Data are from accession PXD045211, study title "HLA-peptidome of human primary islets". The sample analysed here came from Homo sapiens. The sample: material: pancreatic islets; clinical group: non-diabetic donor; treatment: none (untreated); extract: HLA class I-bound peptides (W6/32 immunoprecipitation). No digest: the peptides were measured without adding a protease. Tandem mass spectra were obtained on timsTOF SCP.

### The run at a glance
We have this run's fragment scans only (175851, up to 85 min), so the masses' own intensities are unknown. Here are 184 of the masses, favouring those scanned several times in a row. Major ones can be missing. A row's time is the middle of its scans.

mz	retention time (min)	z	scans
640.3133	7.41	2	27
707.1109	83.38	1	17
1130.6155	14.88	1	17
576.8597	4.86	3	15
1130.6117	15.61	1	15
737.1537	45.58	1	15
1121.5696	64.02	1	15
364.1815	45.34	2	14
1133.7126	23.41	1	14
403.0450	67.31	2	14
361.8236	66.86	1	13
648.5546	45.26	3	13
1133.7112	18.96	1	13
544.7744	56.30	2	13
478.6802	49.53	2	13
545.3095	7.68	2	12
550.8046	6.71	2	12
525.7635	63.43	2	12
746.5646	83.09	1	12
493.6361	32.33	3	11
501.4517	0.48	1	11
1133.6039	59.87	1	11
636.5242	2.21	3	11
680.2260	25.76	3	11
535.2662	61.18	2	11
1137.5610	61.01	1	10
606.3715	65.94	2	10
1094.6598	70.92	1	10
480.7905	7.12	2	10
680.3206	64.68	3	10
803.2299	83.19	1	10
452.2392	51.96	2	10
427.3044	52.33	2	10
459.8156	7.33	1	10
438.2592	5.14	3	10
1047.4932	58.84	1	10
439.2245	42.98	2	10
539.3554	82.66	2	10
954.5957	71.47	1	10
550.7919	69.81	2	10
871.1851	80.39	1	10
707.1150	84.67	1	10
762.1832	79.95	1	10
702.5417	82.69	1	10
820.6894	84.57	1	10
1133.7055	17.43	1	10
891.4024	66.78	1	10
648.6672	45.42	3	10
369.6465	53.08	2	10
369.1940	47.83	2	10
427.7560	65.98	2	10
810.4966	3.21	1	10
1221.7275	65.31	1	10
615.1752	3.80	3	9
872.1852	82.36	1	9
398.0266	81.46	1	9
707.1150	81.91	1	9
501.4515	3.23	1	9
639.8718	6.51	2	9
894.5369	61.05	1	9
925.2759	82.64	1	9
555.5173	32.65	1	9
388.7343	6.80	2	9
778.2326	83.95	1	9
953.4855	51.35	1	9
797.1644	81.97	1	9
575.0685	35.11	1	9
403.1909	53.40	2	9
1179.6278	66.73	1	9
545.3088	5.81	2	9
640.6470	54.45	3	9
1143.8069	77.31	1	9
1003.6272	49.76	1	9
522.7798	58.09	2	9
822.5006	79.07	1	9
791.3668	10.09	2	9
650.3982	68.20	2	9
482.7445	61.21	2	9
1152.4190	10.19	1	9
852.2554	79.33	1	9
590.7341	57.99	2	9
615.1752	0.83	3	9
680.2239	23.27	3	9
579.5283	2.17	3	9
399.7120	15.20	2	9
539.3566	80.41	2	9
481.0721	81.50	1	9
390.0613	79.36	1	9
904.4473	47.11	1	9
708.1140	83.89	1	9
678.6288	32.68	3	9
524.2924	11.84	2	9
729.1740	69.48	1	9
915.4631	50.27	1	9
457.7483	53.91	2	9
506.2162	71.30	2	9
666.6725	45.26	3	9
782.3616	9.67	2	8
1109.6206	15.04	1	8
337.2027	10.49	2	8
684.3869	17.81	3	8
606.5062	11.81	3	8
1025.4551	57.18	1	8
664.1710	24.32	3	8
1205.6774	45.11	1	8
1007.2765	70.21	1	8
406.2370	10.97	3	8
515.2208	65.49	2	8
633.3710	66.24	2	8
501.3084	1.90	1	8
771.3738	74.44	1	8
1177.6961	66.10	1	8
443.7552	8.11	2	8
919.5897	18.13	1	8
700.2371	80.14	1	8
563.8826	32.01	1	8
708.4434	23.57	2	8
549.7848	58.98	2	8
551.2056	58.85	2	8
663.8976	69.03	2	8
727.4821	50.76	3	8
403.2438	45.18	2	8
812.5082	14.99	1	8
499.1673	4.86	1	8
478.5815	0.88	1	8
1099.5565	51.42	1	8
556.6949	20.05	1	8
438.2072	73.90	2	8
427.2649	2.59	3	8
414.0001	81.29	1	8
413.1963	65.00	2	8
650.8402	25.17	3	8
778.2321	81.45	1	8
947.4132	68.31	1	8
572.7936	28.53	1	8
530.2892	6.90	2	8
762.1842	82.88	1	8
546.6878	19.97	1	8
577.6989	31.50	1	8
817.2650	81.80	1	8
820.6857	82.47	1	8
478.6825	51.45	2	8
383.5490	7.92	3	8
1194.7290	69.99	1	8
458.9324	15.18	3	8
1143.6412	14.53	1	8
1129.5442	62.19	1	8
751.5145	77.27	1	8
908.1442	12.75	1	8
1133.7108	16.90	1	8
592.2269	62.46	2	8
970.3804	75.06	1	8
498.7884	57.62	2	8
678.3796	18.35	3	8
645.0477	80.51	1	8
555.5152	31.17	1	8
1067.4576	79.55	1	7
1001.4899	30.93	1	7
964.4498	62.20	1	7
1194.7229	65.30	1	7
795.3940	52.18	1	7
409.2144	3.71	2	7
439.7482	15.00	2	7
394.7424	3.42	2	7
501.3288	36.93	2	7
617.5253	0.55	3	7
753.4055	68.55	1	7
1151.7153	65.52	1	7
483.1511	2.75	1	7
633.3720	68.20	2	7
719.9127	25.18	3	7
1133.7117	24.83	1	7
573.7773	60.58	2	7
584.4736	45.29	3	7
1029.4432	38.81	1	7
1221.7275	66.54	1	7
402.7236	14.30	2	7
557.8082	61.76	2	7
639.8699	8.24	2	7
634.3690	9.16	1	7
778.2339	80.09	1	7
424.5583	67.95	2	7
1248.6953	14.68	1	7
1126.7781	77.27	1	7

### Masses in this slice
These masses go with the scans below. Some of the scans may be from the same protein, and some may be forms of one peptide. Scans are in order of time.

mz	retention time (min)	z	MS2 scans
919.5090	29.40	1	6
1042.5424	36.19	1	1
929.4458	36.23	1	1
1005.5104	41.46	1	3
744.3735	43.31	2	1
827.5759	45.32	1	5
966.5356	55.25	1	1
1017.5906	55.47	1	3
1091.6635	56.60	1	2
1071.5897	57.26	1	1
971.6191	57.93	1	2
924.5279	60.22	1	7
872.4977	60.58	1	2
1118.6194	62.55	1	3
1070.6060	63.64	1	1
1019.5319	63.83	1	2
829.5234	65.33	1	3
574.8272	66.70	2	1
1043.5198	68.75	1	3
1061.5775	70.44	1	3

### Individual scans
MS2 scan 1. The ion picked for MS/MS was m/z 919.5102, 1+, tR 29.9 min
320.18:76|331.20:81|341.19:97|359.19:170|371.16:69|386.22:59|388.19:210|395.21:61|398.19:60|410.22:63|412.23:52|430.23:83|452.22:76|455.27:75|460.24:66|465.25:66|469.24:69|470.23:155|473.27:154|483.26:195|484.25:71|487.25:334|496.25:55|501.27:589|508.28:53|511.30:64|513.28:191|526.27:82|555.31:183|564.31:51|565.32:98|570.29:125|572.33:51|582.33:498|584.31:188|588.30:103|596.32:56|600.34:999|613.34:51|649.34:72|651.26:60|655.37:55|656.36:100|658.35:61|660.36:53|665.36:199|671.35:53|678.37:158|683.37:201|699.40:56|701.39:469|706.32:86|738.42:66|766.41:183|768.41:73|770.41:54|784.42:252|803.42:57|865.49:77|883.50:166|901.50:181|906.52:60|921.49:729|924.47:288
Ion assignments:
320.18	y3
359.19	int(STAV)
388.19	int(QSTA)
412.23	b4-H2O
430.23	b4
473.27	a5
483.26	b5-H2O
484.25	b5-H2O isotope
501.27	b5
572.33	a6
582.33	b6-H2O
600.34	b6
660.36	y7-H2O
678.37	y7
683.37	b7-H2O
701.39	b7
784.42	b8-H2O
901.50	precursor-H2O
Assignment: IQSTAVTTV [99%]
Source protein: Aminoacyl tRNA synthase complex-interacting multifunctional protein 1 (AIMP1, Q12904)

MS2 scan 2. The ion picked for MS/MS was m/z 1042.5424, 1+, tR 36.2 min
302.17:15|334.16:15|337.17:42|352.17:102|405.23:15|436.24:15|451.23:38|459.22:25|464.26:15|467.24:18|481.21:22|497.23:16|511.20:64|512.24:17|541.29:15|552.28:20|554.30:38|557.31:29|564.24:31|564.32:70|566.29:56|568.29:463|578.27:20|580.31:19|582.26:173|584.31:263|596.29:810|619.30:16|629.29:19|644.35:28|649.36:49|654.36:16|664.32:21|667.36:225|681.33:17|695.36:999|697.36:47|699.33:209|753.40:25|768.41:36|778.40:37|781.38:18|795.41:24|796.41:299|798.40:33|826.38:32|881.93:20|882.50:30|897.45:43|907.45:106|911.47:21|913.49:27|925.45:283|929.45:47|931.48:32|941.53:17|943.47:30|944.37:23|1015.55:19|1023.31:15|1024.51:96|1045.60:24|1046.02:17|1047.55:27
Ion assignments:
352.17	int(VDH)
451.23	int(VDHV)
459.22	b4
566.29	y5-H2O
568.29	a5
578.27	b5-H2O
584.31	y5
596.29	b5
667.36	a6
681.33	y6-H2O
695.36	b6
699.33	y6
768.41	a7
778.40	b7-H2O
796.41	b7
798.40	y7
897.45	a8
907.45	b8-H2O
925.45	b8
929.45	y8
1024.51	precursor-H2O
Assignment: LMVDHVTEV [99%]
Source protein: Steroid receptor RNA activator 1 (SRA1, Q9HD15)

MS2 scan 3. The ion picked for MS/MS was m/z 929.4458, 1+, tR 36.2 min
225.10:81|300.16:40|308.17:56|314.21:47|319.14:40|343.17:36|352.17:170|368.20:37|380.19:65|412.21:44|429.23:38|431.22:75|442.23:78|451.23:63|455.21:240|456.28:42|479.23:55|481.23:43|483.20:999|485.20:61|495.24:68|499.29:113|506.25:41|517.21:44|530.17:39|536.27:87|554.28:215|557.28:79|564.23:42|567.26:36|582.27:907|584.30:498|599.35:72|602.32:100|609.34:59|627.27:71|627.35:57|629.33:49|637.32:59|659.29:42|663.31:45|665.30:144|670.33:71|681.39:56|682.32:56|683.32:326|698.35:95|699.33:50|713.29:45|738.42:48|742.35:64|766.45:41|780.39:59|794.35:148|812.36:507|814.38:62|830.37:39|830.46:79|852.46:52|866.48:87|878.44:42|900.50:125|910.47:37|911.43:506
Against scan 2, the neutral mass is about 113.10 Da lighter. Recurring here: that scan's y5 and y6. Shifted by that mass: scan 2's b6 to 582.27 (b5 here), b7 to 683.32 (b6 here), b8 to 812.36 (b7 here).
Ion assignments:
352.17	int(VDH)
429.23	y4-H2O
451.23	int(VDHV)
455.21	a4
483.20	b4
554.28	a5
582.27	b5
584.30	y5
665.30	b6-H2O
683.32	b6
699.33	y6
780.39	y7-H2O
794.35	b7-H2O
812.36	b7
911.43	precursor-H2O
Assignment: MVDHVTEV [99%]
Source protein: Steroid receptor RNA activator 1 (SRA1, Q9HD15)

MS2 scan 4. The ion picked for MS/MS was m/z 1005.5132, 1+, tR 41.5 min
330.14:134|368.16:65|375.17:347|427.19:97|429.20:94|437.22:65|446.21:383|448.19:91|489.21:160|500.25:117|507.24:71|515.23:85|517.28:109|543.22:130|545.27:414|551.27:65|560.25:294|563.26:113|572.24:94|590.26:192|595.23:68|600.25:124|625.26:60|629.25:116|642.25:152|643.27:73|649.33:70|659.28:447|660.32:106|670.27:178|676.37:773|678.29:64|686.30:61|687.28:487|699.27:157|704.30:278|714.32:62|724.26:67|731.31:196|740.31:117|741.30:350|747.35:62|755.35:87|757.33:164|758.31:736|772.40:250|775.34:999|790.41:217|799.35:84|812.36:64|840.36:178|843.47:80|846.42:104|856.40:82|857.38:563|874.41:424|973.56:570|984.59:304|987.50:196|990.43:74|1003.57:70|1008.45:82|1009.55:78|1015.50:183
Ion assignments:
330.14	b3
375.17	int(NPY)
427.19	b4
446.21	int(PYNA)
489.21	int(NPYN)
545.27	int(PYNAV)
590.26	b5
676.37	y6
686.30	b6-H2O
687.28	b6-NH3
704.30	b6
757.33	b7-H2O
758.31	b7-NH3
775.34	b7
790.41	y7
856.40	b8-H2O
857.38	b8-NH3
874.41	b8
987.50	precursor-H2O
Assignment: SQNPYNAVI [99%]
Source protein: WD repeat-containing protein 46 (WDR46, O15213)

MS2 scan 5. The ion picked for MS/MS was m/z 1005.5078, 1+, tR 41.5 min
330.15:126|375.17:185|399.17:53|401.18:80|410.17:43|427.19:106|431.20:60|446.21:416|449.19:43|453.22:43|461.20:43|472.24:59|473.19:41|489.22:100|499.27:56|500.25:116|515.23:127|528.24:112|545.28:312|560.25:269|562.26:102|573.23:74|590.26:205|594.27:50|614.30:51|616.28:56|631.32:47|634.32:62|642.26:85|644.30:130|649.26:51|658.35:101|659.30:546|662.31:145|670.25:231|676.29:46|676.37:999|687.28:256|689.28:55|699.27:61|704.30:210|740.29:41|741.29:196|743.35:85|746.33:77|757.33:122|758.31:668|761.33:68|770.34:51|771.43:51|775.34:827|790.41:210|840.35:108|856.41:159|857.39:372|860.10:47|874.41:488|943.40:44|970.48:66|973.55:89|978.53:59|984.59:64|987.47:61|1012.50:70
Same precursor as scan 4 and at about the same time. Shared peaks include scan 4's b5, b6, b7, b8, y6 and y7.
Ion assignments:
375.17	int(NPY)
410.17	b4-NH3
446.21	int(PYNA)
489.22	int(NPYN)
545.28	int(PYNAV)
562.26	a5
573.23	b5-NH3
590.26	b5
676.37	y6
687.28	b6-NH3
704.30	b6
757.33	b7-H2O
758.31	b7-NH3
775.34	b7
790.41	y7
857.39	b8-NH3
874.41	b8
Assignment: SQNPYNAVI [99%]
Source protein: WD repeat-containing protein 46 (WDR46, O15213)

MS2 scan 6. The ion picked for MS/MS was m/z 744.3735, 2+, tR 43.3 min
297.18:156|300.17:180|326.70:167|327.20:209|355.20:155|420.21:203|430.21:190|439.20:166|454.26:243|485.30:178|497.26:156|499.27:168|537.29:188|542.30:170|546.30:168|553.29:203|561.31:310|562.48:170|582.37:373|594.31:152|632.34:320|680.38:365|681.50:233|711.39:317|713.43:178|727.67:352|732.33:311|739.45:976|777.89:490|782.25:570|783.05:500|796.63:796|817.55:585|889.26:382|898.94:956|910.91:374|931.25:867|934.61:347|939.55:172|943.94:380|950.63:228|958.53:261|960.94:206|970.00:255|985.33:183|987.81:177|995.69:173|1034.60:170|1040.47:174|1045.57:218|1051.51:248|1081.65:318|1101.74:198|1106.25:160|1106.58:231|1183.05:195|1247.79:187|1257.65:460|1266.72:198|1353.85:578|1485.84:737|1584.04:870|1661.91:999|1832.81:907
Ion assignments: no ion series assigned
Assignment: no reliable match

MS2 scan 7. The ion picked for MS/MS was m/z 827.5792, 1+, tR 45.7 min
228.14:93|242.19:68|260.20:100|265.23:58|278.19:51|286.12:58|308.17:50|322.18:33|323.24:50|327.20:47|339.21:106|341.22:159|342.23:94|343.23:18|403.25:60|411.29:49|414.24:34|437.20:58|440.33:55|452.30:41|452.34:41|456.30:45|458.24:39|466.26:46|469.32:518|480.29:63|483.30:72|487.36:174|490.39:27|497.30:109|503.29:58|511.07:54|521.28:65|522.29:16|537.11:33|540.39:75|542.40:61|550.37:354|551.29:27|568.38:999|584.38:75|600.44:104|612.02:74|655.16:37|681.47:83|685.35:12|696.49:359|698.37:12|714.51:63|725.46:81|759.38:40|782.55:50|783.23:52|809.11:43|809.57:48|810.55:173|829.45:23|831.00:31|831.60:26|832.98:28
Ion assignments:
228.14	b2
242.19	y2-H2O
260.20	y2
341.22	b3
452.30	b4-NH3
469.32	b4
487.36	y4
540.39	a5
550.37	b5-H2O
568.38	b5
600.44	y5
696.49	b6
714.51	y6
809.57	precursor-H2O
810.55	precursor-NH3
Assignment: LNIKVKL [85%]

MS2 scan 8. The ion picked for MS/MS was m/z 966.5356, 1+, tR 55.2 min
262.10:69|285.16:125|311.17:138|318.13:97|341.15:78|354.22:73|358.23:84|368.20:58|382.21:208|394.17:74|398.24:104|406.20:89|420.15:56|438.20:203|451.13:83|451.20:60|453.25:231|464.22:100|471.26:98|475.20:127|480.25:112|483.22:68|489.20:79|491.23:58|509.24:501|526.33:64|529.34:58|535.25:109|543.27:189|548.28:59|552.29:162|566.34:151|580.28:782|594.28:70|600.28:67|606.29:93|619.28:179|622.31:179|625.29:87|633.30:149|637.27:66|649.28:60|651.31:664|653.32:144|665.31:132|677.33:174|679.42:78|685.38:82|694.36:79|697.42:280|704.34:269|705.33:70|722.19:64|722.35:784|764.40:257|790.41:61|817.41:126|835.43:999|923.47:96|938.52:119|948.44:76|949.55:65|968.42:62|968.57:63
Ion assignments:
285.16	int(AAAA)
311.17	int(PAAA)
382.21	int(PAAAA)
438.20	b5
453.25	int(PAAAAA)
491.23	b6-H2O
509.24	b6
529.34	y6
580.28	b7
633.30	b8-H2O
651.31	b8
694.36	a9
697.42	y8
704.34	b9-H2O
705.33	b9-H2O isotope
722.35	b9
817.41	b10-H2O
835.43	b10
Assignment: GPDPAAAAALL [99%]
Source protein: Class E basic helix-loop-helix protein 41 (BHLHE41, Q9C0J9)

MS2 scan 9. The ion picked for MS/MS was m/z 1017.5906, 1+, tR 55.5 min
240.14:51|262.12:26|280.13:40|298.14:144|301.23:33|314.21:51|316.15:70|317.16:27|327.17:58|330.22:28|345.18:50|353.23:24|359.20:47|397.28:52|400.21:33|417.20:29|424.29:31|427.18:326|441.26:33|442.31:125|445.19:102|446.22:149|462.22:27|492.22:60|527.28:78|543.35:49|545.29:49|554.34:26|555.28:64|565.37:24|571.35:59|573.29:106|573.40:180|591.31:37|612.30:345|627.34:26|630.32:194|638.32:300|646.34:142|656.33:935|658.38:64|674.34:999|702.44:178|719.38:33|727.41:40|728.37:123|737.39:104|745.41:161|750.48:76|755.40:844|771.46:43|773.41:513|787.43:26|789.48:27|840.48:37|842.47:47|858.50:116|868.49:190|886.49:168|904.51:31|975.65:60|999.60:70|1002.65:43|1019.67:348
Ion assignments:
316.15	b3
317.16	b3 isotope
527.28	b5-H2O
545.29	b5
658.38	b6
702.44	y6
745.41	a7
755.40	b7-H2O
773.41	b7
789.48	y7
858.50	a8
868.49	b8-H2O
886.49	b8
Assignment: EVSKTLDLL [95%]
Source protein: Coiled-coil domain-containing protein 63 (CCDC63, Q8NA47)

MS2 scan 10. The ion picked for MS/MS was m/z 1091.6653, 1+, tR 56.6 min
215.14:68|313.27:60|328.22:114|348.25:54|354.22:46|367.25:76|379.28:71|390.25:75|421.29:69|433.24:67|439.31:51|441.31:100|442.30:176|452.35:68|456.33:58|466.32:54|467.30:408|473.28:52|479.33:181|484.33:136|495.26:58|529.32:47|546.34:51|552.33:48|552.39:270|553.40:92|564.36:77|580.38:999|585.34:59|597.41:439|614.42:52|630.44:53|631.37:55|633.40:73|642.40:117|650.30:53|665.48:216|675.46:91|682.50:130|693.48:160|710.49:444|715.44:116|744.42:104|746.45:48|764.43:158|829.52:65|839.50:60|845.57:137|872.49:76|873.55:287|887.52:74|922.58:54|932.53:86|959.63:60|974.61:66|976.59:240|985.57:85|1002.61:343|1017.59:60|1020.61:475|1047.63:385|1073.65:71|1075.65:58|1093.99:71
Ion assignments:
215.14	b2
328.22	b3
456.33	a4
466.32	b4-H2O
467.30	b4-NH3
484.33	b4
495.26	y4
546.34	int(RLLY)
580.38	b5-NH3
597.41	b5
682.50	a6
693.48	b6-NH3
710.49	b6
746.45	y6-H2O
764.43	y6
845.57	a7
873.55	b7
974.61	a8
985.57	b8-NH3
1002.61	b8
1073.65	precursor-H2O
Assignment: TLLRLLYEA [99%]
Source protein: Eukaryotic translation initiation factor 3 subunit M (EIF3M, Q7L2H7)

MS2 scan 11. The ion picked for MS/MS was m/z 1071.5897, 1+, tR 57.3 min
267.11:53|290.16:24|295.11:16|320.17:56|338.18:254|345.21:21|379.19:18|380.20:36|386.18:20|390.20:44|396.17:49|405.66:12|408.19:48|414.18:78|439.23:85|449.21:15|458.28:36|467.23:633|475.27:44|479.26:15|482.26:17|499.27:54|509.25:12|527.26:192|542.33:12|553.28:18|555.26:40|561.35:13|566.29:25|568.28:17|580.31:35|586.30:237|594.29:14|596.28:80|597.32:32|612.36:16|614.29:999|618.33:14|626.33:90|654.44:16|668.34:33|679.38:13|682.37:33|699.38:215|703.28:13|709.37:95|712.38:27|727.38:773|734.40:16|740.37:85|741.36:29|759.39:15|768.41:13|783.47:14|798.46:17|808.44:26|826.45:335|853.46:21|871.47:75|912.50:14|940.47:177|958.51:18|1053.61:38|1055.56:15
Ion assignments:
267.11	int(HE)
338.18	b3
345.21	y3
380.20	int(LHE)
390.20	int(EFL)
396.17	int(HEF-H2O)
414.18	int(HEF)
439.23	a4
449.21	b4-H2O
467.23	b4
527.26	int(LHEF)
586.30	a5
596.28	b5-H2O
614.29	b5
699.38	a6
709.37	b6-H2O
727.38	b6
734.40	y6
798.46	a7
808.44	b7-H2O
826.45	b7
853.46	y7-H2O
871.47	y7
912.50	a8
940.47	b8
Assignment: SLHEFLVNL [99%]
Source protein: Cytochrome P450 20A1 (CYP20A1, Q6UW02)

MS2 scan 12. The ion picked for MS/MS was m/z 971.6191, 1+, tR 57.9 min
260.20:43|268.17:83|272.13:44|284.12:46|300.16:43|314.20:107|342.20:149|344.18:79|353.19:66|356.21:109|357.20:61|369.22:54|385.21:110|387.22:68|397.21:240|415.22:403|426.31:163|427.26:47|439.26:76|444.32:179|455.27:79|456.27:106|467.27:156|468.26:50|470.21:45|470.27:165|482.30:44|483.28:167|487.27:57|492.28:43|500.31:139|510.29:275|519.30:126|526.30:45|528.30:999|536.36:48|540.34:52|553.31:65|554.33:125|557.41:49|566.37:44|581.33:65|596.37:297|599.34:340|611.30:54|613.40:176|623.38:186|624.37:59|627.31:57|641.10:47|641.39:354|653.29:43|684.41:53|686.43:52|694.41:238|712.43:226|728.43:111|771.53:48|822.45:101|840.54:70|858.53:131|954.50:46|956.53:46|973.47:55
Ion assignments:
260.20	y2
344.18	int(LTE)
397.21	b4-H2O
415.22	b4
426.31	y4-H2O
427.26	int(ELLA)
444.32	y4
500.31	a5
510.29	b5-H2O
528.30	b5
557.41	y5
613.40	a6
623.38	b6-H2O
624.37	b6-H2O isotope
641.39	b6
694.41	b7-H2O
712.43	b7
Assignment: ALTELLAKI [98%]
Source protein: G1/S-specific cyclin-D2 (CCND2, P30279)

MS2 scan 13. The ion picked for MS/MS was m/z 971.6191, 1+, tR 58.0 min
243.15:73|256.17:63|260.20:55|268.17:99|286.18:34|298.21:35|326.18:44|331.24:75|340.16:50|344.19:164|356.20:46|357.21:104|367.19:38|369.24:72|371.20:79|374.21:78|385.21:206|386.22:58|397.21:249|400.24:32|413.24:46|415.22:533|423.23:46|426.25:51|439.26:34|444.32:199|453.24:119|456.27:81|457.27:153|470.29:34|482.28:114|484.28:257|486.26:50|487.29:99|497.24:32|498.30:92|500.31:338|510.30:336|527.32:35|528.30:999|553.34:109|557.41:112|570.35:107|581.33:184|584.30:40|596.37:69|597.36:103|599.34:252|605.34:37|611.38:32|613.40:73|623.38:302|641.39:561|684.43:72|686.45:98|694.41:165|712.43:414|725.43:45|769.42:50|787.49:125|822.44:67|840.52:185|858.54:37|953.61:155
Same precursor as scan 12 and at about the same time. The peaks in common include that scan's b4, b5, b6, b7, y2, y4 and y5.
Ion assignments:
260.20	y2
286.18	b3
298.21	int(LLA)
326.18	int(LTE-H2O)
331.24	y3
344.19	int(LTE)
397.21	b4-H2O
415.22	b4
444.32	y4
457.27	int(LTEL)
500.31	a5
510.30	b5-H2O
528.30	b5
557.41	y5
613.40	a6
623.38	b6-H2O
641.39	b6
684.43	a7
686.45	y6
694.41	b7-H2O
712.43	b7
787.49	y7
840.52	b8
953.61	precursor-H2O
Assignment: ALTELLAKI [99%]
Source protein: G1/S-specific cyclin-D2 (CCND2, P30279)

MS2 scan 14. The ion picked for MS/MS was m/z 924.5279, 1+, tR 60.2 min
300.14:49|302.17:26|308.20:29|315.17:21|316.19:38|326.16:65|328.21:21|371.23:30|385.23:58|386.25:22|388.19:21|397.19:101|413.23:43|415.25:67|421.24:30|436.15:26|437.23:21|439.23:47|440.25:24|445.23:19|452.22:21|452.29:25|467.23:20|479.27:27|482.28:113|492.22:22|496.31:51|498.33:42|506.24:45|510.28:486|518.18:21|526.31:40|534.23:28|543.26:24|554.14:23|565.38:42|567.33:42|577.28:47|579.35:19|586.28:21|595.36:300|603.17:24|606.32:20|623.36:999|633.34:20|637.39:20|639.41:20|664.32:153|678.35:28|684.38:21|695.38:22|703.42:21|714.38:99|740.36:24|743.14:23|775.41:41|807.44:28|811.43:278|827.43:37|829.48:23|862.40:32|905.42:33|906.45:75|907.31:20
Ion assignments:
300.14	int(PMA)
302.17	y3
308.20	b3
397.19	int(PPMA)
413.23	int(PMAL)
415.25	y4
421.24	b4-H2O
439.23	b4
482.28	a5
510.28	b5
595.36	a6
623.36	b6
714.38	y7
807.44	b8
811.43	y8
Assignment: LPPMALPSV [99%]
Source protein: Regenerating islet-derived protein 3-alpha (REG3A, Q06141) (or a close relative)

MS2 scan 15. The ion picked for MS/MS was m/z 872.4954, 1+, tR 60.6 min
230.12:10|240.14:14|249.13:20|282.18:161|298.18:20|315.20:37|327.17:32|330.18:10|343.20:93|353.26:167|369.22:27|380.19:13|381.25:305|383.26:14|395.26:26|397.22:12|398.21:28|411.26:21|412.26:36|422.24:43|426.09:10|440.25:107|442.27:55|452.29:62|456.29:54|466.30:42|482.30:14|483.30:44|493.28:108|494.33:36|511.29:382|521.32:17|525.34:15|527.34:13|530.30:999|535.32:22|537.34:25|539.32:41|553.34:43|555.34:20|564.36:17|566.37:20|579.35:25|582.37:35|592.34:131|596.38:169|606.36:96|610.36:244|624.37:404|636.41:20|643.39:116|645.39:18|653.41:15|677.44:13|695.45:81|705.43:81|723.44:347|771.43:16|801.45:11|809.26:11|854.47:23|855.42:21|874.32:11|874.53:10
Ion assignments:
230.12	b3
249.13	y2
282.18	int(ALP)
315.20	a4
343.20	b4
369.22	int(SALP)
381.25	int(PALV)
395.26	int(LPAL)
412.26	a5
422.24	b5-H2O
440.25	b5
483.30	a6
493.28	b6-H2O
511.29	b6
530.30	y5
596.38	a7
606.36	b7-H2O
624.37	b7
643.39	y6
695.45	a8
705.43	b8-H2O
723.44	b8
801.45	y8
854.47	precursor-H2O
Assignment: ASALPALVM [99%]
Source protein: Large ribosomal subunit protein uL4 (RPL4, P36578)

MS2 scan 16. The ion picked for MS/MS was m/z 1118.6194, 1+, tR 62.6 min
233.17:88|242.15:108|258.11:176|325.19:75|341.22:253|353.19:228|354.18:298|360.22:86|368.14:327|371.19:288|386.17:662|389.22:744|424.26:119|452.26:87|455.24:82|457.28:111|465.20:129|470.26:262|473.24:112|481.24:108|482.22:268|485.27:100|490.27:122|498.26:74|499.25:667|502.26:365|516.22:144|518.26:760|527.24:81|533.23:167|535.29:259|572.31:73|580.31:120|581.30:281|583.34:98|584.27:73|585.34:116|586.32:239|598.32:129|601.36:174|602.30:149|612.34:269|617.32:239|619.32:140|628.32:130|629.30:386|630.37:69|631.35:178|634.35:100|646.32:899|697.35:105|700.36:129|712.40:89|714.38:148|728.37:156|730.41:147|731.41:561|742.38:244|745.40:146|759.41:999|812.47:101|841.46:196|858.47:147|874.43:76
Ion assignments:
233.17	a2
341.22	int(QLV)
353.19	int(LQE-H2O)
360.22	y3
371.19	int(LQE)
386.17	int(QEQ)
389.22	b3
470.26	int(EQLV)
490.27	a4
499.25	int(LQEQ)
518.26	b4
583.34	y5-H2O
601.36	y5
628.32	b5-H2O
629.30	b5-NH3
646.32	b5
712.40	y6-H2O
730.41	y6
731.41	a6
742.38	b6-NH3
759.41	b6
841.46	b7-NH3
858.47	b7
Assignment: FLQEQLVEL [99%]
Source protein: Golgin subfamily A member 4 (GOLGA4, Q13439)

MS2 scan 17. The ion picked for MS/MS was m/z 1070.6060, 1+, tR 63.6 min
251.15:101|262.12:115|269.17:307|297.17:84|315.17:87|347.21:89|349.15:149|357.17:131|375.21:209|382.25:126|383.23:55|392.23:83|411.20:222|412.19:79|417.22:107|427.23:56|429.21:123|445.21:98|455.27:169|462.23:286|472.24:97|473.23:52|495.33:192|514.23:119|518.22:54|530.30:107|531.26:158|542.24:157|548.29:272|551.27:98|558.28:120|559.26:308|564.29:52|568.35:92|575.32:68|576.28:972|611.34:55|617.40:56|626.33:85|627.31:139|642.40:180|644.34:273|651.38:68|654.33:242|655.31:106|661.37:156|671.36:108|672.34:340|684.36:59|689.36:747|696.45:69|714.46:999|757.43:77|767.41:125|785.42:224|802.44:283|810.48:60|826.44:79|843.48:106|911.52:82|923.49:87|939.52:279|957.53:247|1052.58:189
Ion assignments:
251.15	y2-H2O
262.12	int(NF)
269.17	y2
315.17	b3
349.15	int(SNF)
375.21	int(NFL)
382.25	y3
411.20	b4-H2O
412.19	b4-NH3
429.21	b4
462.23	int(LSNF)
495.33	y4
548.29	a5
558.28	b5-H2O
559.26	b5-NH3
576.28	b5
642.40	y5
661.37	a6
671.36	b6-H2O
672.34	b6-NH3
689.36	b6
785.42	b7-NH3
802.44	b7
826.44	y7-NH3
843.48	y7
911.52	a8
939.52	b8
1052.58	precursor-H2O
Assignment: NLSNFLIHL [99%]
Source protein: Protein YIPF1 (YIPF1, Q9Y548)

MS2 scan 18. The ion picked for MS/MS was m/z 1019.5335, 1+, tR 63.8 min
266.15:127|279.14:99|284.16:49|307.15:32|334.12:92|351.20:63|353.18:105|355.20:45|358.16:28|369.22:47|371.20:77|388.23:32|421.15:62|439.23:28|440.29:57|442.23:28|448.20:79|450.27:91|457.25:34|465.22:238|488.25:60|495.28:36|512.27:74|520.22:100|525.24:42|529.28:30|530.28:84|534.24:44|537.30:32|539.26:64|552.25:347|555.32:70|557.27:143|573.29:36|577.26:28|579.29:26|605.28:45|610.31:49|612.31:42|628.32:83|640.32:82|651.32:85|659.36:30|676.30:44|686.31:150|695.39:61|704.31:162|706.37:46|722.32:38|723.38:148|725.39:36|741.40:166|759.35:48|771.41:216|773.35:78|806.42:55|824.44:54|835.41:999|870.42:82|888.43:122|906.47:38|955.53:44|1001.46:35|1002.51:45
Ion assignments:
266.15	int(PSV-H2O)
279.14	y2
284.16	int(PSV)
334.12	int(WM[+15.9949])
369.22	b4
371.20	int(PSVS)
421.15	int(SWM[+15.9949])
450.27	b5-H2O
465.22	y3
488.25	y4-CH4SO
520.22	int(VSWM[+15.9949])
534.24	y4-H2O
537.30	b6-H2O
552.25	y4
555.32	b6
557.27	int(PSVSW)
651.32	y5
704.31	int(PSVSWM[+15.9949])
723.38	b7-H2O
741.40	b7
771.41	y7-CH4SO
824.44	b8-CH4SO
835.41	y7
870.42	b8-H2O
888.43	b8
955.53	precursor-CH4SO
1002.51	precursor-NH3
Assignment: ALPSVSWM[+15.9949]L [99%]
Source protein: Regenerating islet-derived protein 3-alpha (REG3A, Q06141) (or a close relative)

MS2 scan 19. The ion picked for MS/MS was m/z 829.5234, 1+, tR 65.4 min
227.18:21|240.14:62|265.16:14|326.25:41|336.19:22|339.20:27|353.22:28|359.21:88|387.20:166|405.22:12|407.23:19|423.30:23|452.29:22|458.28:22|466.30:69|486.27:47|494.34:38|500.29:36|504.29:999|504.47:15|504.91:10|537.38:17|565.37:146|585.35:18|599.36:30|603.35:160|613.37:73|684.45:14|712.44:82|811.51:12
Ion assignments:
227.18	b2
240.14	int(PAA)
265.16	y2
326.25	b3
336.19	y3
339.20	int(VPAA)
387.20	int(PAAF)
407.23	y4
423.30	b4
494.34	b5
504.29	y5
537.38	a6
565.37	b6
603.35	y6
684.45	a7
712.44	b7
811.51	precursor-H2O
Assignment: IIVPAAFV [99%]
Source protein: Microfibril-associated glycoprotein 3 (MFAP3, P55082)

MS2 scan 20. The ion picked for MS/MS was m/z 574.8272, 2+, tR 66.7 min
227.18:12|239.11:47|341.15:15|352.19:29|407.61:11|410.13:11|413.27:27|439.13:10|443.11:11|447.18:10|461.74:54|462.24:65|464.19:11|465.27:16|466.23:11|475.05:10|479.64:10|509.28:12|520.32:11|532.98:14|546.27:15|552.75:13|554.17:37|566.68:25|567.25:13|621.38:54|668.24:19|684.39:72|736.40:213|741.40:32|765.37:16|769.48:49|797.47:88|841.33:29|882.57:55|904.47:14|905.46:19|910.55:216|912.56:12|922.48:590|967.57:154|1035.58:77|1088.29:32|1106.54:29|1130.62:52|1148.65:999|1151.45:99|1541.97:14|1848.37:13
Ion assignments:
227.18	b2
239.11	y2
352.19	y3
461.74	y7 2+
465.27	y4
509.28	y8-H2O 2+
621.38	y5
684.39	b5
736.40	y6
769.48	a6
797.47	b6
882.57	a7
904.47	y7-H2O
905.46	y7-NH3
910.55	b7
922.48	y7
967.57	b8
1035.58	y8
1148.65	precursor
Assignment: LLWDRILGY [99%]
Source protein: TBC1 domain family member 19 (TBC1D19, Q8N5T2)

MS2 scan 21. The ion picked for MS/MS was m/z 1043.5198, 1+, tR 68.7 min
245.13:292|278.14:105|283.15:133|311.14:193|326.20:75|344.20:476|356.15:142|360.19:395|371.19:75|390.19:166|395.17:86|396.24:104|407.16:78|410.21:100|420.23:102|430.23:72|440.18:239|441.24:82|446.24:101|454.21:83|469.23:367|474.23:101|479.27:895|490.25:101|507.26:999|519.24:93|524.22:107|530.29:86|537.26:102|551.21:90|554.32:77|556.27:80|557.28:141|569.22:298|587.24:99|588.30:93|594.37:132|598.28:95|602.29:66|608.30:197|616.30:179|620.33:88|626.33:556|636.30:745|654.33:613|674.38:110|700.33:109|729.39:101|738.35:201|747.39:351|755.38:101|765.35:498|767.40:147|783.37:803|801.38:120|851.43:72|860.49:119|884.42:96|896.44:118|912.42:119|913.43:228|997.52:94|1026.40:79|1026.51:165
Ion assignments:
245.13	b2
283.15	int(YF-CO)
311.14	int(YF)
344.20	b3
360.19	int(PVY)
390.19	y3
410.21	int(VYF)
440.18	int(YFE)
479.27	a4
507.26	b4
519.24	y4-H2O
537.26	y4
569.22	int(YFEE)
626.33	a5
636.30	int(PVYFE)
654.33	b5
700.33	y5
755.38	a6
765.35	int(PVYFEE)
783.37	b6
884.42	a7
896.44	y7
912.42	b7
1026.51	precursor-NH3
Assignment: FPVYFEEL [99%]
Source protein: BBSome complex member BBS2 (BBS2, Q9BXC9)

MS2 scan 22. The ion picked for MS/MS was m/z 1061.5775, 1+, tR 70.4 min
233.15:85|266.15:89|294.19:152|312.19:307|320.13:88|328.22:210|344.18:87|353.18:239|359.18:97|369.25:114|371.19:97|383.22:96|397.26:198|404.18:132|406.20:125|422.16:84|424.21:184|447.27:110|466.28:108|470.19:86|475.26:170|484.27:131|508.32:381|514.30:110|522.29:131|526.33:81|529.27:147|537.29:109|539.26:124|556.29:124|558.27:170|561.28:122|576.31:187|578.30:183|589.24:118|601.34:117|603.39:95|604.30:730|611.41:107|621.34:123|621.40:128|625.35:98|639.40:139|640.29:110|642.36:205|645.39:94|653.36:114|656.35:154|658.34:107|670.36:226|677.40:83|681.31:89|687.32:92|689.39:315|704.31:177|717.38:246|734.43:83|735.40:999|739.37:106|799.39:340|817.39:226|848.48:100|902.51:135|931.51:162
Ion assignments:
328.22	y3-CH4SO
369.25	a4
397.26	b4
466.28	b5-H2O
484.27	b5
514.30	y4-CH4SO
578.30	y4
601.34	y5-CH4SO
642.36	a6
670.36	b6
799.39	b7-H2O
817.39	b7
Assignment: LPSVSWM[+15.9949]LL [90%]
Source protein: Regenerating islet-derived protein 3-alpha (REG3A, Q06141) (or a close relative)

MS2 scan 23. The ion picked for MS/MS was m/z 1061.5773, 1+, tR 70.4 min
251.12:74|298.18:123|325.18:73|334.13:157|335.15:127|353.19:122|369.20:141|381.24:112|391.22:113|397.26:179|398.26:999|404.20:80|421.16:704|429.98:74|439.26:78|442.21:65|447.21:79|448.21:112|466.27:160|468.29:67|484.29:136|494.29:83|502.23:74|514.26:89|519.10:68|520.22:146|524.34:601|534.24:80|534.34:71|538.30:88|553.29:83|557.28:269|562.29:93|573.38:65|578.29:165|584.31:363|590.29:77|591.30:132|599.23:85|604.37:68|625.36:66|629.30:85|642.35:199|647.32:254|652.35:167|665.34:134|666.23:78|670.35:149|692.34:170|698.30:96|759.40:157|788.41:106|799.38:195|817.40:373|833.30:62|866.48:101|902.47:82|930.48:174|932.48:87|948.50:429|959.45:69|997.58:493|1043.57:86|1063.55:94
Same precursor as scan 22 and at about the same time. The peaks in common include scan 22's b4, b6, b7 and y4.
Ion assignments:
298.18	b3
397.26	b4
421.16	int(SWM[+15.9949])
447.21	int(WM[+15.9949]L)
466.27	b5-H2O
484.29	b5
520.22	int(VSWM[+15.9949])
534.24	int(SWM[+15.9949]L)
557.28	int(PSVSW)
578.29	y4
647.32	y5-H2O
652.35	b6-H2O
665.34	y5
670.35	b6
799.38	b7-H2O
817.40	b7
866.48	b8-CH4SO
930.48	b8
948.50	y8
997.58	precursor-CH4SO
1043.57	precursor-H2O
Assignment: LPSVSWM[+15.9949]LL [99%]
Source protein: Regenerating islet-derived protein 3-alpha (REG3A, Q06141) (or a close relative)

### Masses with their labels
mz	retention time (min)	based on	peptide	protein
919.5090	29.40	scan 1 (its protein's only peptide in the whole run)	IQSTAVTTV	AIMP1 (rests on one peptide)
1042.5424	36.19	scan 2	LMVDHVTEV	SRA1
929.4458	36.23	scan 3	MVDHVTEV	SRA1
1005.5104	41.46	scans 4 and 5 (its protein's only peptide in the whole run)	SQNPYNAVI	WDR46 (rests on one peptide)
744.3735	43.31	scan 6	not assigned	-
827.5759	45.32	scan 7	LNIKVKL	-
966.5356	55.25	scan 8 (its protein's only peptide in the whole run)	GPDPAAAAALL	BHLHE41 (rests on one peptide)
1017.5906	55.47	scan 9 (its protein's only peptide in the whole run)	EVSKTLDLL	CCDC63 (rests on one peptide)
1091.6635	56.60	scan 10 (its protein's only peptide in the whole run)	TLLRLLYEA	EIF3M (rests on one peptide)
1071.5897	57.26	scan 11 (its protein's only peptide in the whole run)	SLHEFLVNL	CYP20A1 (rests on one peptide)
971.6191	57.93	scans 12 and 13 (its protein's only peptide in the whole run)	ALTELLAKI	CCND2 (rests on one peptide)
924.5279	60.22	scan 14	LPPMALPSV	REG3A (or a close relative)
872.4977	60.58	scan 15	ASALPALVM	RPL4
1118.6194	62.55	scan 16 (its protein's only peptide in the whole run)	FLQEQLVEL	GOLGA4 (rests on one peptide)
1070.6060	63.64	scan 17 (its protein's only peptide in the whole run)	NLSNFLIHL	YIPF1 (rests on one peptide)
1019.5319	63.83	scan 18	ALPSVSWM[+15.9949]L	REG3A (or a close relative)
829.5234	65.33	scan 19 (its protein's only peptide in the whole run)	IIVPAAFV	MFAP3 (rests on one peptide)
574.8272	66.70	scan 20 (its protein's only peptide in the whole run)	LLWDRILGY	TBC1D19 (rests on one peptide)
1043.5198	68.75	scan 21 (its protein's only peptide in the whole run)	FPVYFEEL	BBS2 (rests on one peptide)
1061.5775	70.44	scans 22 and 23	LPSVSWM[+15.9949]LL	REG3A (or a close relative)

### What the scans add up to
- Scans 2 and 3: 2 peptides of Steroid receptor RNA activator 1 (SRA1, Q9HD15). These scans cover residues 171-179 of its 224 residues.
- Scans 14, 18, 22 and 23: 3 peptides of Regenerating islet-derived protein 3-alpha (REG3A, Q06141). These scans cover residues 2-15 of its 175 residues. Each could also come from a close relative.